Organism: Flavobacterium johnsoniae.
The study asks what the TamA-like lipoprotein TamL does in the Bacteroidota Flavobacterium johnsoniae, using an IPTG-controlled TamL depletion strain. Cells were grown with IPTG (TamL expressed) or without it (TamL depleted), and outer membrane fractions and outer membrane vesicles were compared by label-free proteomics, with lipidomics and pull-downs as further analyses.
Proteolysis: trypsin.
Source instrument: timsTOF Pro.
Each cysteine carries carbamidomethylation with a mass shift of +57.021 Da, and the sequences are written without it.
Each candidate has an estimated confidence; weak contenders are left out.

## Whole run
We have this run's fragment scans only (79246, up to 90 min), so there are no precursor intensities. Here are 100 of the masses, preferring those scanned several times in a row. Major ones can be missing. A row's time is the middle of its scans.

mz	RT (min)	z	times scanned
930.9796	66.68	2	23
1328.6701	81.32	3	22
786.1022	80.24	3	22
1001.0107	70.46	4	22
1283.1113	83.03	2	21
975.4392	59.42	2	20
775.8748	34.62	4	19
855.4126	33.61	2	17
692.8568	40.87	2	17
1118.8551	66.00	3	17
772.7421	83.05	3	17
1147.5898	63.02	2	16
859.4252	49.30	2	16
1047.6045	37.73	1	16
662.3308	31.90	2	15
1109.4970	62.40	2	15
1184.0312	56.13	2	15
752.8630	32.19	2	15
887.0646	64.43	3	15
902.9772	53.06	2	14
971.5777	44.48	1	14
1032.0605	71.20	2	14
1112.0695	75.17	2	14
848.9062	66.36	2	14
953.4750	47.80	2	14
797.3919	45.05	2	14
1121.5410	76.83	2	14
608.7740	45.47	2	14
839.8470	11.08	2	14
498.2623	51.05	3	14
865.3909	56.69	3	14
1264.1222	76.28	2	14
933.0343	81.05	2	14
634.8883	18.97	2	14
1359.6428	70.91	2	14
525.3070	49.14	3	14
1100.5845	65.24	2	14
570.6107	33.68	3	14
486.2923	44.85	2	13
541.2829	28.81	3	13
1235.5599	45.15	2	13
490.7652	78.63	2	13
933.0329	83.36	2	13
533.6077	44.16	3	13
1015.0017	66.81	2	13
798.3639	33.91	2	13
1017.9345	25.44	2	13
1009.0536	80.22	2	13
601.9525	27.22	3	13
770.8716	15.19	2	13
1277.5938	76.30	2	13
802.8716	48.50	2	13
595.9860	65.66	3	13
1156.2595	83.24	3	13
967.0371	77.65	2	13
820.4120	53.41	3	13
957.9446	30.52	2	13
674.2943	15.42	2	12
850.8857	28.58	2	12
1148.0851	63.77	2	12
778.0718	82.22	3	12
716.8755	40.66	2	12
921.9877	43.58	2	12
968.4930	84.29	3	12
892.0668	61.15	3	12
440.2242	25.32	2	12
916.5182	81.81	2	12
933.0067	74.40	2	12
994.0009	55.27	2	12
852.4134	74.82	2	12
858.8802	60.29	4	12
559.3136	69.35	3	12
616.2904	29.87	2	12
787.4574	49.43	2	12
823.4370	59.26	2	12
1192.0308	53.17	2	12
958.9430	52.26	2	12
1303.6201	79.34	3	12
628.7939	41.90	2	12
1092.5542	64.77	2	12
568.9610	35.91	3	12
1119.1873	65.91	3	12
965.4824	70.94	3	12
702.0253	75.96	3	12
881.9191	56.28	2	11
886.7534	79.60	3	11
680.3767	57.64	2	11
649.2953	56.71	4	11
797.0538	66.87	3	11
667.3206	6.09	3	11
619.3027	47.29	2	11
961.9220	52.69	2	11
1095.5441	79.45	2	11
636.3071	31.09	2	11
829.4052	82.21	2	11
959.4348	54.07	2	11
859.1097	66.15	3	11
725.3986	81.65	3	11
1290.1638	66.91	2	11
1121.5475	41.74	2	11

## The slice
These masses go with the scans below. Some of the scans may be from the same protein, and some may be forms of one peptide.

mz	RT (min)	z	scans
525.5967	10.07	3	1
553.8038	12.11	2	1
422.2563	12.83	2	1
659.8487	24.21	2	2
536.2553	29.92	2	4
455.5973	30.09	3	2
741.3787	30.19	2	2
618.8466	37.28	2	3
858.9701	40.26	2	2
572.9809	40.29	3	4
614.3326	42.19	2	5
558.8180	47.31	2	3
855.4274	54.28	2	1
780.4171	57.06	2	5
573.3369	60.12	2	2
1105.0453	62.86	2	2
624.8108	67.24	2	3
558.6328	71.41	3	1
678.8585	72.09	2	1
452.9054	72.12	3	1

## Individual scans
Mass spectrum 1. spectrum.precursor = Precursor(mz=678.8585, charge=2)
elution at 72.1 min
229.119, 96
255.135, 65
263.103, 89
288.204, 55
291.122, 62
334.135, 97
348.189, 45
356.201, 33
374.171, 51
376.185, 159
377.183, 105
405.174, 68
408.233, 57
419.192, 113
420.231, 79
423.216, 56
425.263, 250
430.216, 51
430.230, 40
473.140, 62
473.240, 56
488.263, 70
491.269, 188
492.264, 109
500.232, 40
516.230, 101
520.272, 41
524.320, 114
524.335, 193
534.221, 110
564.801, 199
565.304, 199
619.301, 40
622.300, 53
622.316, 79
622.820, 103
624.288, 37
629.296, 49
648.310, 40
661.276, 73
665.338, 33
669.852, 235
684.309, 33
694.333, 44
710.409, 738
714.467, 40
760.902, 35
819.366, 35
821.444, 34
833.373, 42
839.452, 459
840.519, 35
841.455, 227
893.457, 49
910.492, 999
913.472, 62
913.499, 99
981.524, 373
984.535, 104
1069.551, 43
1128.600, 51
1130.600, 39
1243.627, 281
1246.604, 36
Peak labels: y2 = 288.204 | y3 = 425.263 | y4 = 524.335 | y5 = 710.409 | y6 = 839.452 | y6^2 = 420.231 | y7 = 910.492 | y8 = 981.524 | y8^2 = 491.269 | y9 = 1128.600 | y9^2 = 564.801 | y10 = 1243.627 | y10^2 = 622.316 | b2 = 229.119 | b3 = 376.185 | b7 = 833.373 | y3-17 = 408.233 | y6-18 = 821.444 | y7-17 = 893.457 | b6-18 = 629.296 | a3 = 348.189 | parent-18^2 = 669.852 | internal-DF = 263.103 | internal-FAAE = 419.192 | internal-WVH = 423.216 | y9^2 13C = 565.304 | y10^2 13C = 622.820
Best match: IDFAAEWVHLR [secure, 99%]
Source protein: Phosphomannomutase (Fjoh_4504, A5FBA9)

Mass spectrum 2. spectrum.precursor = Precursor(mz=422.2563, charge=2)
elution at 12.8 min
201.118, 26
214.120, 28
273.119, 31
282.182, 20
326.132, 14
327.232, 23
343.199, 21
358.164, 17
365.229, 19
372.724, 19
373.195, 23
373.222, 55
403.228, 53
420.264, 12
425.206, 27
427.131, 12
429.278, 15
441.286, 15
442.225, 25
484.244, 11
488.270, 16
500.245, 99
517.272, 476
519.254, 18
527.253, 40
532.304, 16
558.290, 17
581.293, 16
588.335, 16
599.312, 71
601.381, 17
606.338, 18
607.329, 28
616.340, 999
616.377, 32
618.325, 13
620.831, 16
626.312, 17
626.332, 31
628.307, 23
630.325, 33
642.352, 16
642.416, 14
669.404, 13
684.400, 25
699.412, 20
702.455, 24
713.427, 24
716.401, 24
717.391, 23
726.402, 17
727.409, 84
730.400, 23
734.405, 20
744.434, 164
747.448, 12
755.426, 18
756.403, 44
Peak labels: y3 = 403.228 | y4 = 517.272 | y5 = 616.340 | y6 = 744.434 | y6^2 = 372.724 | b4 = 441.286 | b6 = 669.404 | y2-17 = 273.119 | y4-17 = 500.245 | y5-17 = 599.312 | y6-17 = 727.409 | internal-VN = 214.120
Best match: VKVNIDR [secure, 99%]
Source protein: Beta-ketoacyl-[acyl-carrier-protein] synthase III (fabH, A5FEX0)

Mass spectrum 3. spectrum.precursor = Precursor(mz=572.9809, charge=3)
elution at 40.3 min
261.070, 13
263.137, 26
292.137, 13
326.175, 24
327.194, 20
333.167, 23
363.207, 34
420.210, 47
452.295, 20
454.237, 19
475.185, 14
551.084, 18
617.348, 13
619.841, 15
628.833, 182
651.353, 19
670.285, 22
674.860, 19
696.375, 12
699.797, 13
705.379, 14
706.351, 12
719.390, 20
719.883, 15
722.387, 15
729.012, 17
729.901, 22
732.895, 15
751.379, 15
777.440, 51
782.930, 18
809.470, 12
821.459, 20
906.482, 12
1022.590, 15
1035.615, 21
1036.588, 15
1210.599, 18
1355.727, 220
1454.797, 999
Peak labels: y4 = 420.210 | y7 = 705.379 | y12^2 = 628.833 | y13 = 1355.727 | y14 = 1454.797 | y15^2 = 777.440 | b2 = 263.137 | b14-18^2 = 719.390 | b14-17^2 = 719.883 | internal-VVPR = 452.295
Best match: YVVVPRPNSATISADK [probable, 90%]
Source protein: GldM (gldM, Q5EGM3)

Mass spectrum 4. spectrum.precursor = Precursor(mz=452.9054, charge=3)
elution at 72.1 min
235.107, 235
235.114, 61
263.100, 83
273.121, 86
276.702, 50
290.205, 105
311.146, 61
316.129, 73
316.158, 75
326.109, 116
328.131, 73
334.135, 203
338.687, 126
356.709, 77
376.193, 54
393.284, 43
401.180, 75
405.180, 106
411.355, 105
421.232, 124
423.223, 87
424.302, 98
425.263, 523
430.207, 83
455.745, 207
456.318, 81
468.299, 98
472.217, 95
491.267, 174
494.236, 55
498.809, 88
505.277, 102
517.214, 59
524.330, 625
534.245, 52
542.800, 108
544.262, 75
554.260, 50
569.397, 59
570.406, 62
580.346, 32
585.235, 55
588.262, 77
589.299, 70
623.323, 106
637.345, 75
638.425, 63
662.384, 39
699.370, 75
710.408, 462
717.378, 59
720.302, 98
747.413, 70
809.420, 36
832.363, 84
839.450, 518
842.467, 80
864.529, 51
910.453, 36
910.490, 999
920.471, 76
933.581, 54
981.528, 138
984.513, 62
The same neutral mass as scan 1, at another charge and at about the same time. Shared peaks include that scan's y3, y4, y5, y6, y7, y8 and y8^2.
Peak labels: y3 = 425.263 | y4 = 524.330 | y5 = 710.408 | y6 = 839.450 | y7 = 910.490 | y7^2 = 455.745 | y8 = 981.528 | y8^2 = 491.267 | internal-DF-28 = 235.107 | internal-DF = 263.100 | internal-EW = 316.129 | internal-DFAA = 405.180
Best match: IDFAAEWVHLR [secure, 99%]
Source protein: Phosphomannomutase (Fjoh_4504, A5FBA9)

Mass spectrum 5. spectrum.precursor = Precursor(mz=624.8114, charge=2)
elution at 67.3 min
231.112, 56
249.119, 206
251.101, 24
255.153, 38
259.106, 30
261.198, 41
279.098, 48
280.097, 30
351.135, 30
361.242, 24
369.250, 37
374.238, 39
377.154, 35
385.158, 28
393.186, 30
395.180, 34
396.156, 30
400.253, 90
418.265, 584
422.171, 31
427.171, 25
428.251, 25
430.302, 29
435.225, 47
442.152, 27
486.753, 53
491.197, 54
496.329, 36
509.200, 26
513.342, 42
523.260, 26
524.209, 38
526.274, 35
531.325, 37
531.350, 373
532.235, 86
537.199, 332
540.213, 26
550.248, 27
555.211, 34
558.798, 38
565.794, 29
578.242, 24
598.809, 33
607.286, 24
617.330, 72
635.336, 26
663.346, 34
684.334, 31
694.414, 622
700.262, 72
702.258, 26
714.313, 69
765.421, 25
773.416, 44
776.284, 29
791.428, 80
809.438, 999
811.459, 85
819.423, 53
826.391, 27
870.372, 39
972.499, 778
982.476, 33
Peak labels: y3 = 361.242 | y4 = 418.265 | y5 = 531.350 | y6 = 694.414 | y7 = 809.438 | y8 = 972.499 | y8^2 = 486.753 | b4 = 555.211 | y4-18 = 400.253 | y5-18 = 513.342 | y7-18 = 791.428 | b2-18 = 259.106 | b3-18 = 422.171 | b4-18 = 537.199 | b5-18 = 700.262 | b7-18 = 870.372 | a2 = 249.119 | internal-YD-28 = 251.101 | internal-YD = 279.098 | internal-YIGT = 435.225
Best match: EFYDYIGTLK [secure, 99%]
Source protein: GldM (gldM, Q5EGM3)

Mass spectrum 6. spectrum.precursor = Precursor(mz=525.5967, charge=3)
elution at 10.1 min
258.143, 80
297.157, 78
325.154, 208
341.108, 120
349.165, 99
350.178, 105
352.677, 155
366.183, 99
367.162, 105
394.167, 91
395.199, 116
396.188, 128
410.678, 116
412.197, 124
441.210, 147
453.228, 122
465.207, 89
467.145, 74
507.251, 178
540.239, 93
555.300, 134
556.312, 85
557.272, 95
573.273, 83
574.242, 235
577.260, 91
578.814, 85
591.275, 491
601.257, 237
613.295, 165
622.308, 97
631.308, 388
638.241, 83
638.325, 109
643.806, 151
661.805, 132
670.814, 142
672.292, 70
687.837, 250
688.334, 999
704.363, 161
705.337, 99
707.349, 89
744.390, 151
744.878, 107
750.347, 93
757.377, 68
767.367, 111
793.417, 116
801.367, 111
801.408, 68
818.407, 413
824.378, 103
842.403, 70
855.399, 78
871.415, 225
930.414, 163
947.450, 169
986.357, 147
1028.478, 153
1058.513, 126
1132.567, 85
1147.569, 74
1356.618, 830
Peak labels: y3 = 349.165 | y5 = 591.275 | y6 = 704.363 | y6^2 = 352.677 | y7 = 818.407 | y8 = 947.450 | y12^2 = 687.837 | y13^2 = 744.390 | b7 = 757.377 | b8 = 871.415 | y5-18 = 573.273 | y5-17 = 574.242 | y7-17 = 801.367 | y8-17 = 930.414 | y9-17 = 1058.513 | y11-17^2 = 622.308 | b3-18 = 297.157
Best match: SLNNAKENINQDSK [secure, 99%]
Source protein: Outer membrane lipoprotein-sorting protein (SAMN05444388_106153, A0A1M5Q2X5)

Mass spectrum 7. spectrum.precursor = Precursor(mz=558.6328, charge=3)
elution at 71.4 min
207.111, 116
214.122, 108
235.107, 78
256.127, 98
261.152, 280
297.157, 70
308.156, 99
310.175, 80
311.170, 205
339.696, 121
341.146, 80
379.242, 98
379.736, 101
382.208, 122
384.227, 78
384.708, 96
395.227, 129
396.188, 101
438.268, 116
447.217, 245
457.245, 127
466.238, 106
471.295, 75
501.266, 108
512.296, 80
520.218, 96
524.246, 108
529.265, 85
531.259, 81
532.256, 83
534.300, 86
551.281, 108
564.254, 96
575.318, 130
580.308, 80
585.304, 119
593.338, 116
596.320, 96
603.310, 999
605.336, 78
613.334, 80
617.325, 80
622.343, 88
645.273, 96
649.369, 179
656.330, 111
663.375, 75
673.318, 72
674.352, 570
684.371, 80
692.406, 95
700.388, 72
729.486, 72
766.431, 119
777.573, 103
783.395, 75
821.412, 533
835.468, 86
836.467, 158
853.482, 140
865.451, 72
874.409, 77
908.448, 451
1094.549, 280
Peak labels: y2 = 261.152 | y4 = 447.217 | y6 = 603.310 | y7 = 674.352 | y8 = 821.412 | y9 = 908.448 | y11 = 1094.549 | b8 = 766.431 | b9 = 853.482 | y5-17 = 529.265 | y6-18 = 585.304 | y7-18 = 656.330 | b7-18 = 649.369 | b9-18 = 835.468 | b9-17 = 836.467 | internal-SF = 235.107 | internal-VNP = 311.170
Best match: GVVNPISVSFAGVDANK [probable, 90%]
Source protein: GldM (gldM, Q5EGM3)

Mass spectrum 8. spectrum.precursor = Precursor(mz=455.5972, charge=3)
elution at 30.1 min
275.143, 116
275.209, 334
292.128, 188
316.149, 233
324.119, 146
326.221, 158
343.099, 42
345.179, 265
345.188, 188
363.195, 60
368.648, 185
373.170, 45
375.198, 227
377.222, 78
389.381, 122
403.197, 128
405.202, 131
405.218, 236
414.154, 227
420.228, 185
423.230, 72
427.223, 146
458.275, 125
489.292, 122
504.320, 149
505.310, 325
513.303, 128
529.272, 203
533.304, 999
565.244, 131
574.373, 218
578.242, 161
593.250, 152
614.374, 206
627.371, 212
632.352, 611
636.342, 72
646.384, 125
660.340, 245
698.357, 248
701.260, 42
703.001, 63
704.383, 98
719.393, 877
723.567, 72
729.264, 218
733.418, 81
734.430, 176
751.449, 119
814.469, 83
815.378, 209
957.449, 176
Peak labels: y2 = 275.209 | y5 = 632.352 | y6 = 719.393 | b3 = 363.195 | b4 = 420.228 | b5 = 533.304 | b6 = 646.384 | b7 = 733.418 | y7-18 = 814.469 | b2-17 = 275.143 | b3-18 = 345.188 | b4-17 = 403.197 | b8-17^2 = 423.230 | a5 = 505.310 | internal-YAG = 292.128 | internal-SEV = 316.149
Best match: KYAGIISEVEKK [probable, 90%]
Source protein: GldM (gldM, Q5EGM3)

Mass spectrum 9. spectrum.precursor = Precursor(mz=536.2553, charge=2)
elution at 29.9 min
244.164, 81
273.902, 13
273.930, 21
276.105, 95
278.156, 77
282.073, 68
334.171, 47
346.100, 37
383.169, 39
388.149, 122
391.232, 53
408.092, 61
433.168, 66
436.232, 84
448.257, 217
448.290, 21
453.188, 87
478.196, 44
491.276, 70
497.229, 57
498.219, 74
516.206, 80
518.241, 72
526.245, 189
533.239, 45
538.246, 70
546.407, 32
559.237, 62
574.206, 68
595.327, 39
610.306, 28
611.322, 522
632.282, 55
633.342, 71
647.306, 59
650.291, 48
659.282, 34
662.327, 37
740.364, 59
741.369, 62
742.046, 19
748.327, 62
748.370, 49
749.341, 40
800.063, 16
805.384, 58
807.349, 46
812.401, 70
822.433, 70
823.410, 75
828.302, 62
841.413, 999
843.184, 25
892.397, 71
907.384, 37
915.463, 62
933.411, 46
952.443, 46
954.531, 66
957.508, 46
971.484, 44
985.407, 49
Peak labels: y2 = 278.156 | y3 = 391.232 | y4 = 448.257 | y5 = 611.322 | y6 = 740.364 | y7 = 841.413 | y7-18 = 823.410 | y8-18 = 952.443 | b8-18 = 907.384
Best match: TETEYGLMK [secure, 99%]
Source protein: Beta-ketoacyl-[acyl-carrier-protein] synthase III (fabH, A5FEX0)

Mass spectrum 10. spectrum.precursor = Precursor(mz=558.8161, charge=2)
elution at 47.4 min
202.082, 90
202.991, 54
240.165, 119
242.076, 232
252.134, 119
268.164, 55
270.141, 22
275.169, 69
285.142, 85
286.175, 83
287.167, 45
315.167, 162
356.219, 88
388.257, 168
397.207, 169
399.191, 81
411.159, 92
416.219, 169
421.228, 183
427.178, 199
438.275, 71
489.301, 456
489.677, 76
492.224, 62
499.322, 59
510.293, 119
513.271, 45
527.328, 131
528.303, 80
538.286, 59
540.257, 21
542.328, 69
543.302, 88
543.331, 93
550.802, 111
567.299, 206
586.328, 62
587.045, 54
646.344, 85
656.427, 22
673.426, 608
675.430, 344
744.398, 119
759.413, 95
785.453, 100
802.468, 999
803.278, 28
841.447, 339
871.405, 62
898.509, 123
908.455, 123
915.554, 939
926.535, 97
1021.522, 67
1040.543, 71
Peak labels: y3 = 275.169 | y4 = 388.257 | y5 = 489.301 | y7 = 673.426 | y8 = 802.468 | y9 = 915.554 | b2 = 202.082 | b3 = 315.167 | y6-18 = 542.328 | internal-IAT-18 = 268.164 | internal-IAT = 286.175 | internal-LEI = 356.219
Best match: SNLEIATIGAK [secure, 99%]
Source protein: GldM (gldM, Q5EGM3)

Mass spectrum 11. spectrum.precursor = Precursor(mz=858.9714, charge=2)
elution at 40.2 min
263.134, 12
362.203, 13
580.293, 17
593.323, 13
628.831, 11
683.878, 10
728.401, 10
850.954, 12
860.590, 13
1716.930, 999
Peak labels: y12^2 = 628.831 | b3 = 362.203 | b14^2 = 728.401 | b13-18^2 = 683.878 | parent = 1716.930
Best match: YVVVPRPNSATISADK [uncertain, 60%]
Source protein: GldM (gldM, Q5EGM3), if the peptide is right

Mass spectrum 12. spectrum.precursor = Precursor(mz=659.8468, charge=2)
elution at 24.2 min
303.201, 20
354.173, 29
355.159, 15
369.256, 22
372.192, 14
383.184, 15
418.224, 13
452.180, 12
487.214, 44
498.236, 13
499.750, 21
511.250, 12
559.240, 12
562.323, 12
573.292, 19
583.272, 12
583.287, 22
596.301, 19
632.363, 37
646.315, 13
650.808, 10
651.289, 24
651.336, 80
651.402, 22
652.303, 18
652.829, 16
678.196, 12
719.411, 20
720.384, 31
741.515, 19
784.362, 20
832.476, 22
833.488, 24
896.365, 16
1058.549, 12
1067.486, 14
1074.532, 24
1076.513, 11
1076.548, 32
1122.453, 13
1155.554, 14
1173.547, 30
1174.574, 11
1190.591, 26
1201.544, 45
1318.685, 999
Peak labels: y3 = 303.201 | y4 = 418.224 | y6 = 632.363 | y8 = 832.476 | y10 = 1076.548 | y11 = 1190.591 | b3 = 372.192 | b4 = 487.214 | y10-18 = 1058.549 | y11-17 = 1173.547 | b3-18 = 354.173 | b3-17 = 355.159 | b5-17 = 583.272 | b9-18^2 = 499.750 | b11-17 = 1155.554 | parent-17^2 = 651.336 | parent = 1318.685
Best match: KNEDISTIDGVK [secure, 99%]
Source protein: Phosphomannomutase (Fjoh_4504, A5FBA9)

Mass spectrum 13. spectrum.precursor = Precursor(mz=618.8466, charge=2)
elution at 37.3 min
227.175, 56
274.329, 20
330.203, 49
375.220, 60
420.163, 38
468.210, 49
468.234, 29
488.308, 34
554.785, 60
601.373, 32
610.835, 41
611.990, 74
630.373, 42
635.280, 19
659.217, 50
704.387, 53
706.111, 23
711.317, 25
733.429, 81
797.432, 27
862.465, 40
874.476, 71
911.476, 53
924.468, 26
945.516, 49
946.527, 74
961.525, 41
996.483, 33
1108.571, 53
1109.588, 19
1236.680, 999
Peak labels: y3 = 375.220 | y6 = 704.387 | y8 = 874.476 | y9 = 945.516 | y10 = 1108.571 | y10^2 = 554.785 | b7 = 733.429 | b8 = 862.465 | b9 = 961.525
Best match: KYAGIISEVEK [secure, 99%]
Source protein: GldM (gldM, Q5EGM3)

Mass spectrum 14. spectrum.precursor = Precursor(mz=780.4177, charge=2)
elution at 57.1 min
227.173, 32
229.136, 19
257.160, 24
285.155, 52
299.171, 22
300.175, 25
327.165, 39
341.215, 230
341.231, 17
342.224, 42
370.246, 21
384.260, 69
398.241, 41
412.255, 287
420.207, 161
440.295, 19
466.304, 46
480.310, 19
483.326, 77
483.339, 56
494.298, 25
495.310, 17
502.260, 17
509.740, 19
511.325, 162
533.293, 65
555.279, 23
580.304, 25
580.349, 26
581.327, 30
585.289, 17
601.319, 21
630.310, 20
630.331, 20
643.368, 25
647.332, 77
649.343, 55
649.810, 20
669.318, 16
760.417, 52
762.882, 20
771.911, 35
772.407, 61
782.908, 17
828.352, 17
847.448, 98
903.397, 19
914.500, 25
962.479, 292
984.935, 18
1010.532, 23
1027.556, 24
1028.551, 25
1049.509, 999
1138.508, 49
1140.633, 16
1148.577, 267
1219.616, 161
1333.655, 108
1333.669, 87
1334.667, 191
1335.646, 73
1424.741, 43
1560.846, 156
Peak labels: y4 = 420.207 | y5 = 533.293 | y6 = 647.332 | y7 = 760.417 | y8 = 847.448 | y9 = 962.479 | y10 = 1049.509 | y11 = 1148.577 | y12 = 1219.616 | y13 = 1333.655 | b2 = 227.173 | b3 = 341.215 | b4 = 412.255 | b5 = 511.325 | b11 = 1140.633 | y6-17 = 630.310 | b5-17 = 494.298 | b6-18 = 580.349 | b6-17 = 581.327 | a4 = 384.260 | a5 = 483.326 | parent-17^2 = 771.911 | internal-NAV = 285.155 | internal-INA = 299.171 | internal-INAV = 398.241 | parent-17^2 13C = 772.407
Best match: IINAVSDSLNIGSEK [secure, 99%]
Source protein: Beta-ketoacyl-[acyl-carrier-protein] synthase III (fabH, A5FEX0)

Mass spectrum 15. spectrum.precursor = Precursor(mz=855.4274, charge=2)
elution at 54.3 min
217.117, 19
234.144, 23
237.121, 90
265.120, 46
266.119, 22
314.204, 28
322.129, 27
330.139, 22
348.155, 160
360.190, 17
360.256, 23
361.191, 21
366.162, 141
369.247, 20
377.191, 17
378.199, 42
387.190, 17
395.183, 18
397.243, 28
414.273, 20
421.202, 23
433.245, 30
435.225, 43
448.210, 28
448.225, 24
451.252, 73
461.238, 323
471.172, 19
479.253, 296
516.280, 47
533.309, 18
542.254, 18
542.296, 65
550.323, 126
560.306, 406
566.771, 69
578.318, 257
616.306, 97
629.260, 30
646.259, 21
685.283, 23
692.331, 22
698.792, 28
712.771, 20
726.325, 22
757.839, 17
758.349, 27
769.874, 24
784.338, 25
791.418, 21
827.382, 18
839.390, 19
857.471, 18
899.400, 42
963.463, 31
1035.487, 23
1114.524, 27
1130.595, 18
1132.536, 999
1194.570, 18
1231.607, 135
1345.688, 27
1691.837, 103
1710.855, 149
Peak labels: y2 = 234.144 | y7 = 791.418 | y9 = 1035.487 | y10 = 1132.536 | y10^2 = 566.771 | y11 = 1231.607 | y11^2 = 616.306 | b2 = 265.120 | b3 = 366.162 | b4 = 479.253 | b5 = 578.318 | y2-17 = 217.117 | y10-18 = 1114.524 | b3-18 = 348.155 | b4-18 = 461.238 | b5-18 = 560.306 | a2 = 237.121 | a4 = 451.252 | a5 = 550.323 | internal-YTI-18 = 360.190 | internal-YTI = 378.199 | internal-PEDE = 471.172
Best match: TYTIVPEDEEVTVSK [secure, 99%]
Source protein: Outer membrane lipoprotein-sorting protein (SAMN05444388_106153, A0A1M5Q2X5)

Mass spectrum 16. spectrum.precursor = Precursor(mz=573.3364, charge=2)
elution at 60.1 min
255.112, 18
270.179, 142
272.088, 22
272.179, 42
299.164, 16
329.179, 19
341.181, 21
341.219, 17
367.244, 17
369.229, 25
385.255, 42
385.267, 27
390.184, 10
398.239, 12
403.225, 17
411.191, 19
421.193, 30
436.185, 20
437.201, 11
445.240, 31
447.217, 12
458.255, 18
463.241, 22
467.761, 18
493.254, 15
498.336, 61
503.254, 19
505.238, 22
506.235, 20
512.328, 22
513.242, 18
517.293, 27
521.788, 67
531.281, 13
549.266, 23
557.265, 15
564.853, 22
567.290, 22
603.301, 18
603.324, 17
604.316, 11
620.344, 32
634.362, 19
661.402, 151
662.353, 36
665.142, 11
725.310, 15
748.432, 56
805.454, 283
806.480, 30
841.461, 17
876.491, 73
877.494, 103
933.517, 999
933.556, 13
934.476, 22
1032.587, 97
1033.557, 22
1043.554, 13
Peak labels: y3 = 385.255 | y4 = 498.336 | y5 = 661.402 | y6 = 748.432 | y7 = 805.454 | y7^2 = 403.225 | y8 = 876.491 | y9 = 933.517 | y10 = 1032.587 | b3 = 270.179 | b4 = 341.219 | b5 = 398.239 | y3-18 = 367.244 | y9-18^2 = 458.255
Best match: LVGAGSYLLPR [secure, 99%]
Source protein: GldM (gldM, Q5EGM3)

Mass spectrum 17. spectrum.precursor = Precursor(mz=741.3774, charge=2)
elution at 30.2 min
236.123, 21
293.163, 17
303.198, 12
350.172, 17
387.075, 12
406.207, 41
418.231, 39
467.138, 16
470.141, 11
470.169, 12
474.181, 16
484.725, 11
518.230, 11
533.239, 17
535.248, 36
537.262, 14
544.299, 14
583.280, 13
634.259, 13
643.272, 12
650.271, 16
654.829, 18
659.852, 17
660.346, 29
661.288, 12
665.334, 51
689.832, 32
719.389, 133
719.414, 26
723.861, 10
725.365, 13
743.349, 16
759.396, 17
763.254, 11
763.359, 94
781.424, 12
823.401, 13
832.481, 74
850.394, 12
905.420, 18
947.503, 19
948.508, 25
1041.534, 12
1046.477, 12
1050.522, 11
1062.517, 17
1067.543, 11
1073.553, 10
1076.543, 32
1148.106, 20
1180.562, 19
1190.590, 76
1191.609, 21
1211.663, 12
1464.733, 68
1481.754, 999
Against scan 12, the neutral mass is about 163.06 Da heavier. Shared peaks include that scan's y3, y4, y8, y10 and y11. Shifted by that mass: that scan's b3 to 535.248 (b4 here), b4 to 650.271 (b5 here).
Peak labels: y3 = 303.198 | y4 = 418.231 | y7 = 719.389 | y8 = 832.481 | y9 = 947.503 | y10 = 1076.543 | y11 = 1190.590 | y12^2 = 659.852 | b3 = 406.207 | b4 = 535.248 | b5 = 650.271 | b6 = 763.359 | b7 = 850.394 | b4-17 = 518.230 | parent = 1481.754
Best match: YKNEDISTIDGVK [secure, 99%]
Source protein: Phosphomannomutase (Fjoh_4504, A5FBA9)

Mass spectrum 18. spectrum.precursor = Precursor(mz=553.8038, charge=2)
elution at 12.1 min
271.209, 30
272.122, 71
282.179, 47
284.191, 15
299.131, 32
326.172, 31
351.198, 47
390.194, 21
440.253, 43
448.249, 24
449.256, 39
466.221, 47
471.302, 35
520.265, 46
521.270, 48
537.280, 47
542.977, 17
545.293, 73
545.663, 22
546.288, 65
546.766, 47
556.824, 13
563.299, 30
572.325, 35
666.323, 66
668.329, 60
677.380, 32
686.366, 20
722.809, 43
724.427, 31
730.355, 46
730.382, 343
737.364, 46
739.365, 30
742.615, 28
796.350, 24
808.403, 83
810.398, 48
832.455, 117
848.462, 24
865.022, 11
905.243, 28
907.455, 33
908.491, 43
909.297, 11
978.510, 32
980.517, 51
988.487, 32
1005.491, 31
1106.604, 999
Peak labels: y4 = 448.249 | y6 = 666.323 | y7 = 737.364 | y8 = 808.403 | y10 = 978.510 | b6 = 572.325 | b3-17 = 282.179 | parent-17^2 = 545.293 | parent = 1106.604
Best match: KAVAAMSSVSR [probable, 90%]
Source protein: Beta-ketoacyl-[acyl-carrier-protein] synthase III (fabH, A5FEX0)

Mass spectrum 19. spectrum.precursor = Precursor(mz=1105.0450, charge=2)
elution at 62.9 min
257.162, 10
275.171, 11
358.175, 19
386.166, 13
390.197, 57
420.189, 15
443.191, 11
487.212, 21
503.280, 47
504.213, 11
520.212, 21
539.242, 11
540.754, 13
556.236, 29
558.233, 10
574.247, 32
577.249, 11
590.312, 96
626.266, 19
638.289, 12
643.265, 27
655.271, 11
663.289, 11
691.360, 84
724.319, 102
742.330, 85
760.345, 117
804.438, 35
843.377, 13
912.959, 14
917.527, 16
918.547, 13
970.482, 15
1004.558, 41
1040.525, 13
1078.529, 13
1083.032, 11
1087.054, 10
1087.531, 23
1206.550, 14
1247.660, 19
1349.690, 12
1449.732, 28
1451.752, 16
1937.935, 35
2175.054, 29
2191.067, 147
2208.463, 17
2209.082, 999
Peak labels: y2 = 275.171 | y3 = 390.197 | y4 = 503.280 | y5 = 590.312 | y6 = 691.360 | y7 = 804.438 | y8 = 917.527 | y9 = 1004.558 | y13 = 1449.732 | y20^2 = 1040.525 | b4 = 386.166 | b5 = 487.212 | b6 = 574.247 | b8 = 760.345 | y2-18 = 257.162 | b6-18 = 556.236 | b7-18 = 643.265 | b8-18 = 742.330 | b9-18 = 843.377 | parent = 2209.082
Best match: EAANTSSVTTNESLLTSLDQK [secure, 99%]
Source protein: GldM (gldM, Q5EGM3)

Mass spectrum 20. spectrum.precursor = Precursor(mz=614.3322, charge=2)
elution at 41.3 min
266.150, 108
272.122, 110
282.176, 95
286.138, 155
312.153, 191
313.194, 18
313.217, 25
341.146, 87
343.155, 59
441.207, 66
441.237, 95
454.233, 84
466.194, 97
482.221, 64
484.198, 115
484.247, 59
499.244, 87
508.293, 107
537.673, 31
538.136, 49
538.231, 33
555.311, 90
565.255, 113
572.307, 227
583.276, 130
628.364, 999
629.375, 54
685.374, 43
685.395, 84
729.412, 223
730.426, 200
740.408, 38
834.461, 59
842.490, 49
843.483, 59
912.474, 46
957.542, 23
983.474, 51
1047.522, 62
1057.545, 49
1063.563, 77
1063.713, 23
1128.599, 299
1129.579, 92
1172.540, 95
Peak labels: y6 = 628.364 | y7 = 729.412 | y8 = 842.490 | y11 = 1128.599 | b3 = 272.122 | b5 = 499.244 | b5-17 = 482.221 | b6-17 = 583.276 | internal-VDA = 286.138 | internal-PVD = 312.153
Best match: VGDNLTPVDAVK [probable, 90%]
Source protein: Phosphomannomutase (Fjoh_4504, A5FBA9)

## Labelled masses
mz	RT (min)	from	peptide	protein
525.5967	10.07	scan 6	SLNNAKENINQDSK	Outer membrane lipoprotein-sorting protein (A0A1M5Q2X5)
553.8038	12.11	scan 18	KAVAAMSSVSR	fabH
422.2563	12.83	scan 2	VKVNIDR	fabH
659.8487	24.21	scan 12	KNEDISTIDGVK	Phosphomannomutase (A5FBA9)
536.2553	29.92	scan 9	TETEYGLMK	fabH
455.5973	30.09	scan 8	KYAGIISEVEKK	gldM
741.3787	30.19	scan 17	YKNEDISTIDGVK	Phosphomannomutase (A5FBA9)
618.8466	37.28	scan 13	KYAGIISEVEK	gldM
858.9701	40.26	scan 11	YVVVPRPNSATISADK (uncertain)	gldM, if the peptide is right
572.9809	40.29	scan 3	YVVVPRPNSATISADK	gldM
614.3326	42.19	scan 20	VGDNLTPVDAVK	Phosphomannomutase (A5FBA9)
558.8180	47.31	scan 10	SNLEIATIGAK	gldM
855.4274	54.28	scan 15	TYTIVPEDEEVTVSK	Outer membrane lipoprotein-sorting protein (A0A1M5Q2X5)
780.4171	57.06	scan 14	IINAVSDSLNIGSEK	fabH
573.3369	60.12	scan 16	LVGAGSYLLPR	gldM
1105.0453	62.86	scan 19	EAANTSSVTTNESLLTSLDQK	gldM
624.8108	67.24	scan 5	EFYDYIGTLK	gldM
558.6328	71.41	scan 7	GVVNPISVSFAGVDANK	gldM
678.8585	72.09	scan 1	IDFAAEWVHLR	Phosphomannomutase (A5FBA9)
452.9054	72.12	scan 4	IDFAAEWVHLR	Phosphomannomutase (A5FBA9)

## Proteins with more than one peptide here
- Scans 1, 4, 12, 17 and 20: 4 peptides of Phosphomannomutase (Fjoh_4504, A5FBA9). These scans cover residues 18-29 and 402-425 of its 462 residues.
- Scans 2, 9, 14 and 18: 4 peptides of Beta-ketoacyl-[acyl-carrier-protein] synthase III (fabH, A5FEX0). These scans cover residues 168-176, 222-232 and 257-278 of its 348 residues.
- Scans 3, 5, 7, 8, 10, 13, 16 and 19: 8 peptides of GldM (gldM, Q5EGM3). These scans cover residues 44-64, 88-97, 160-171, 317-332, 339-355, 426-436 and 494-504 of its 513 residues. Scan 11 may belong here too.
- Scans 6 and 15: 2 peptides of Outer membrane lipoprotein-sorting protein (SAMN05444388_106153, A0A1M5Q2X5). These scans cover residues 65-78 and 104-118 of its 230 residues.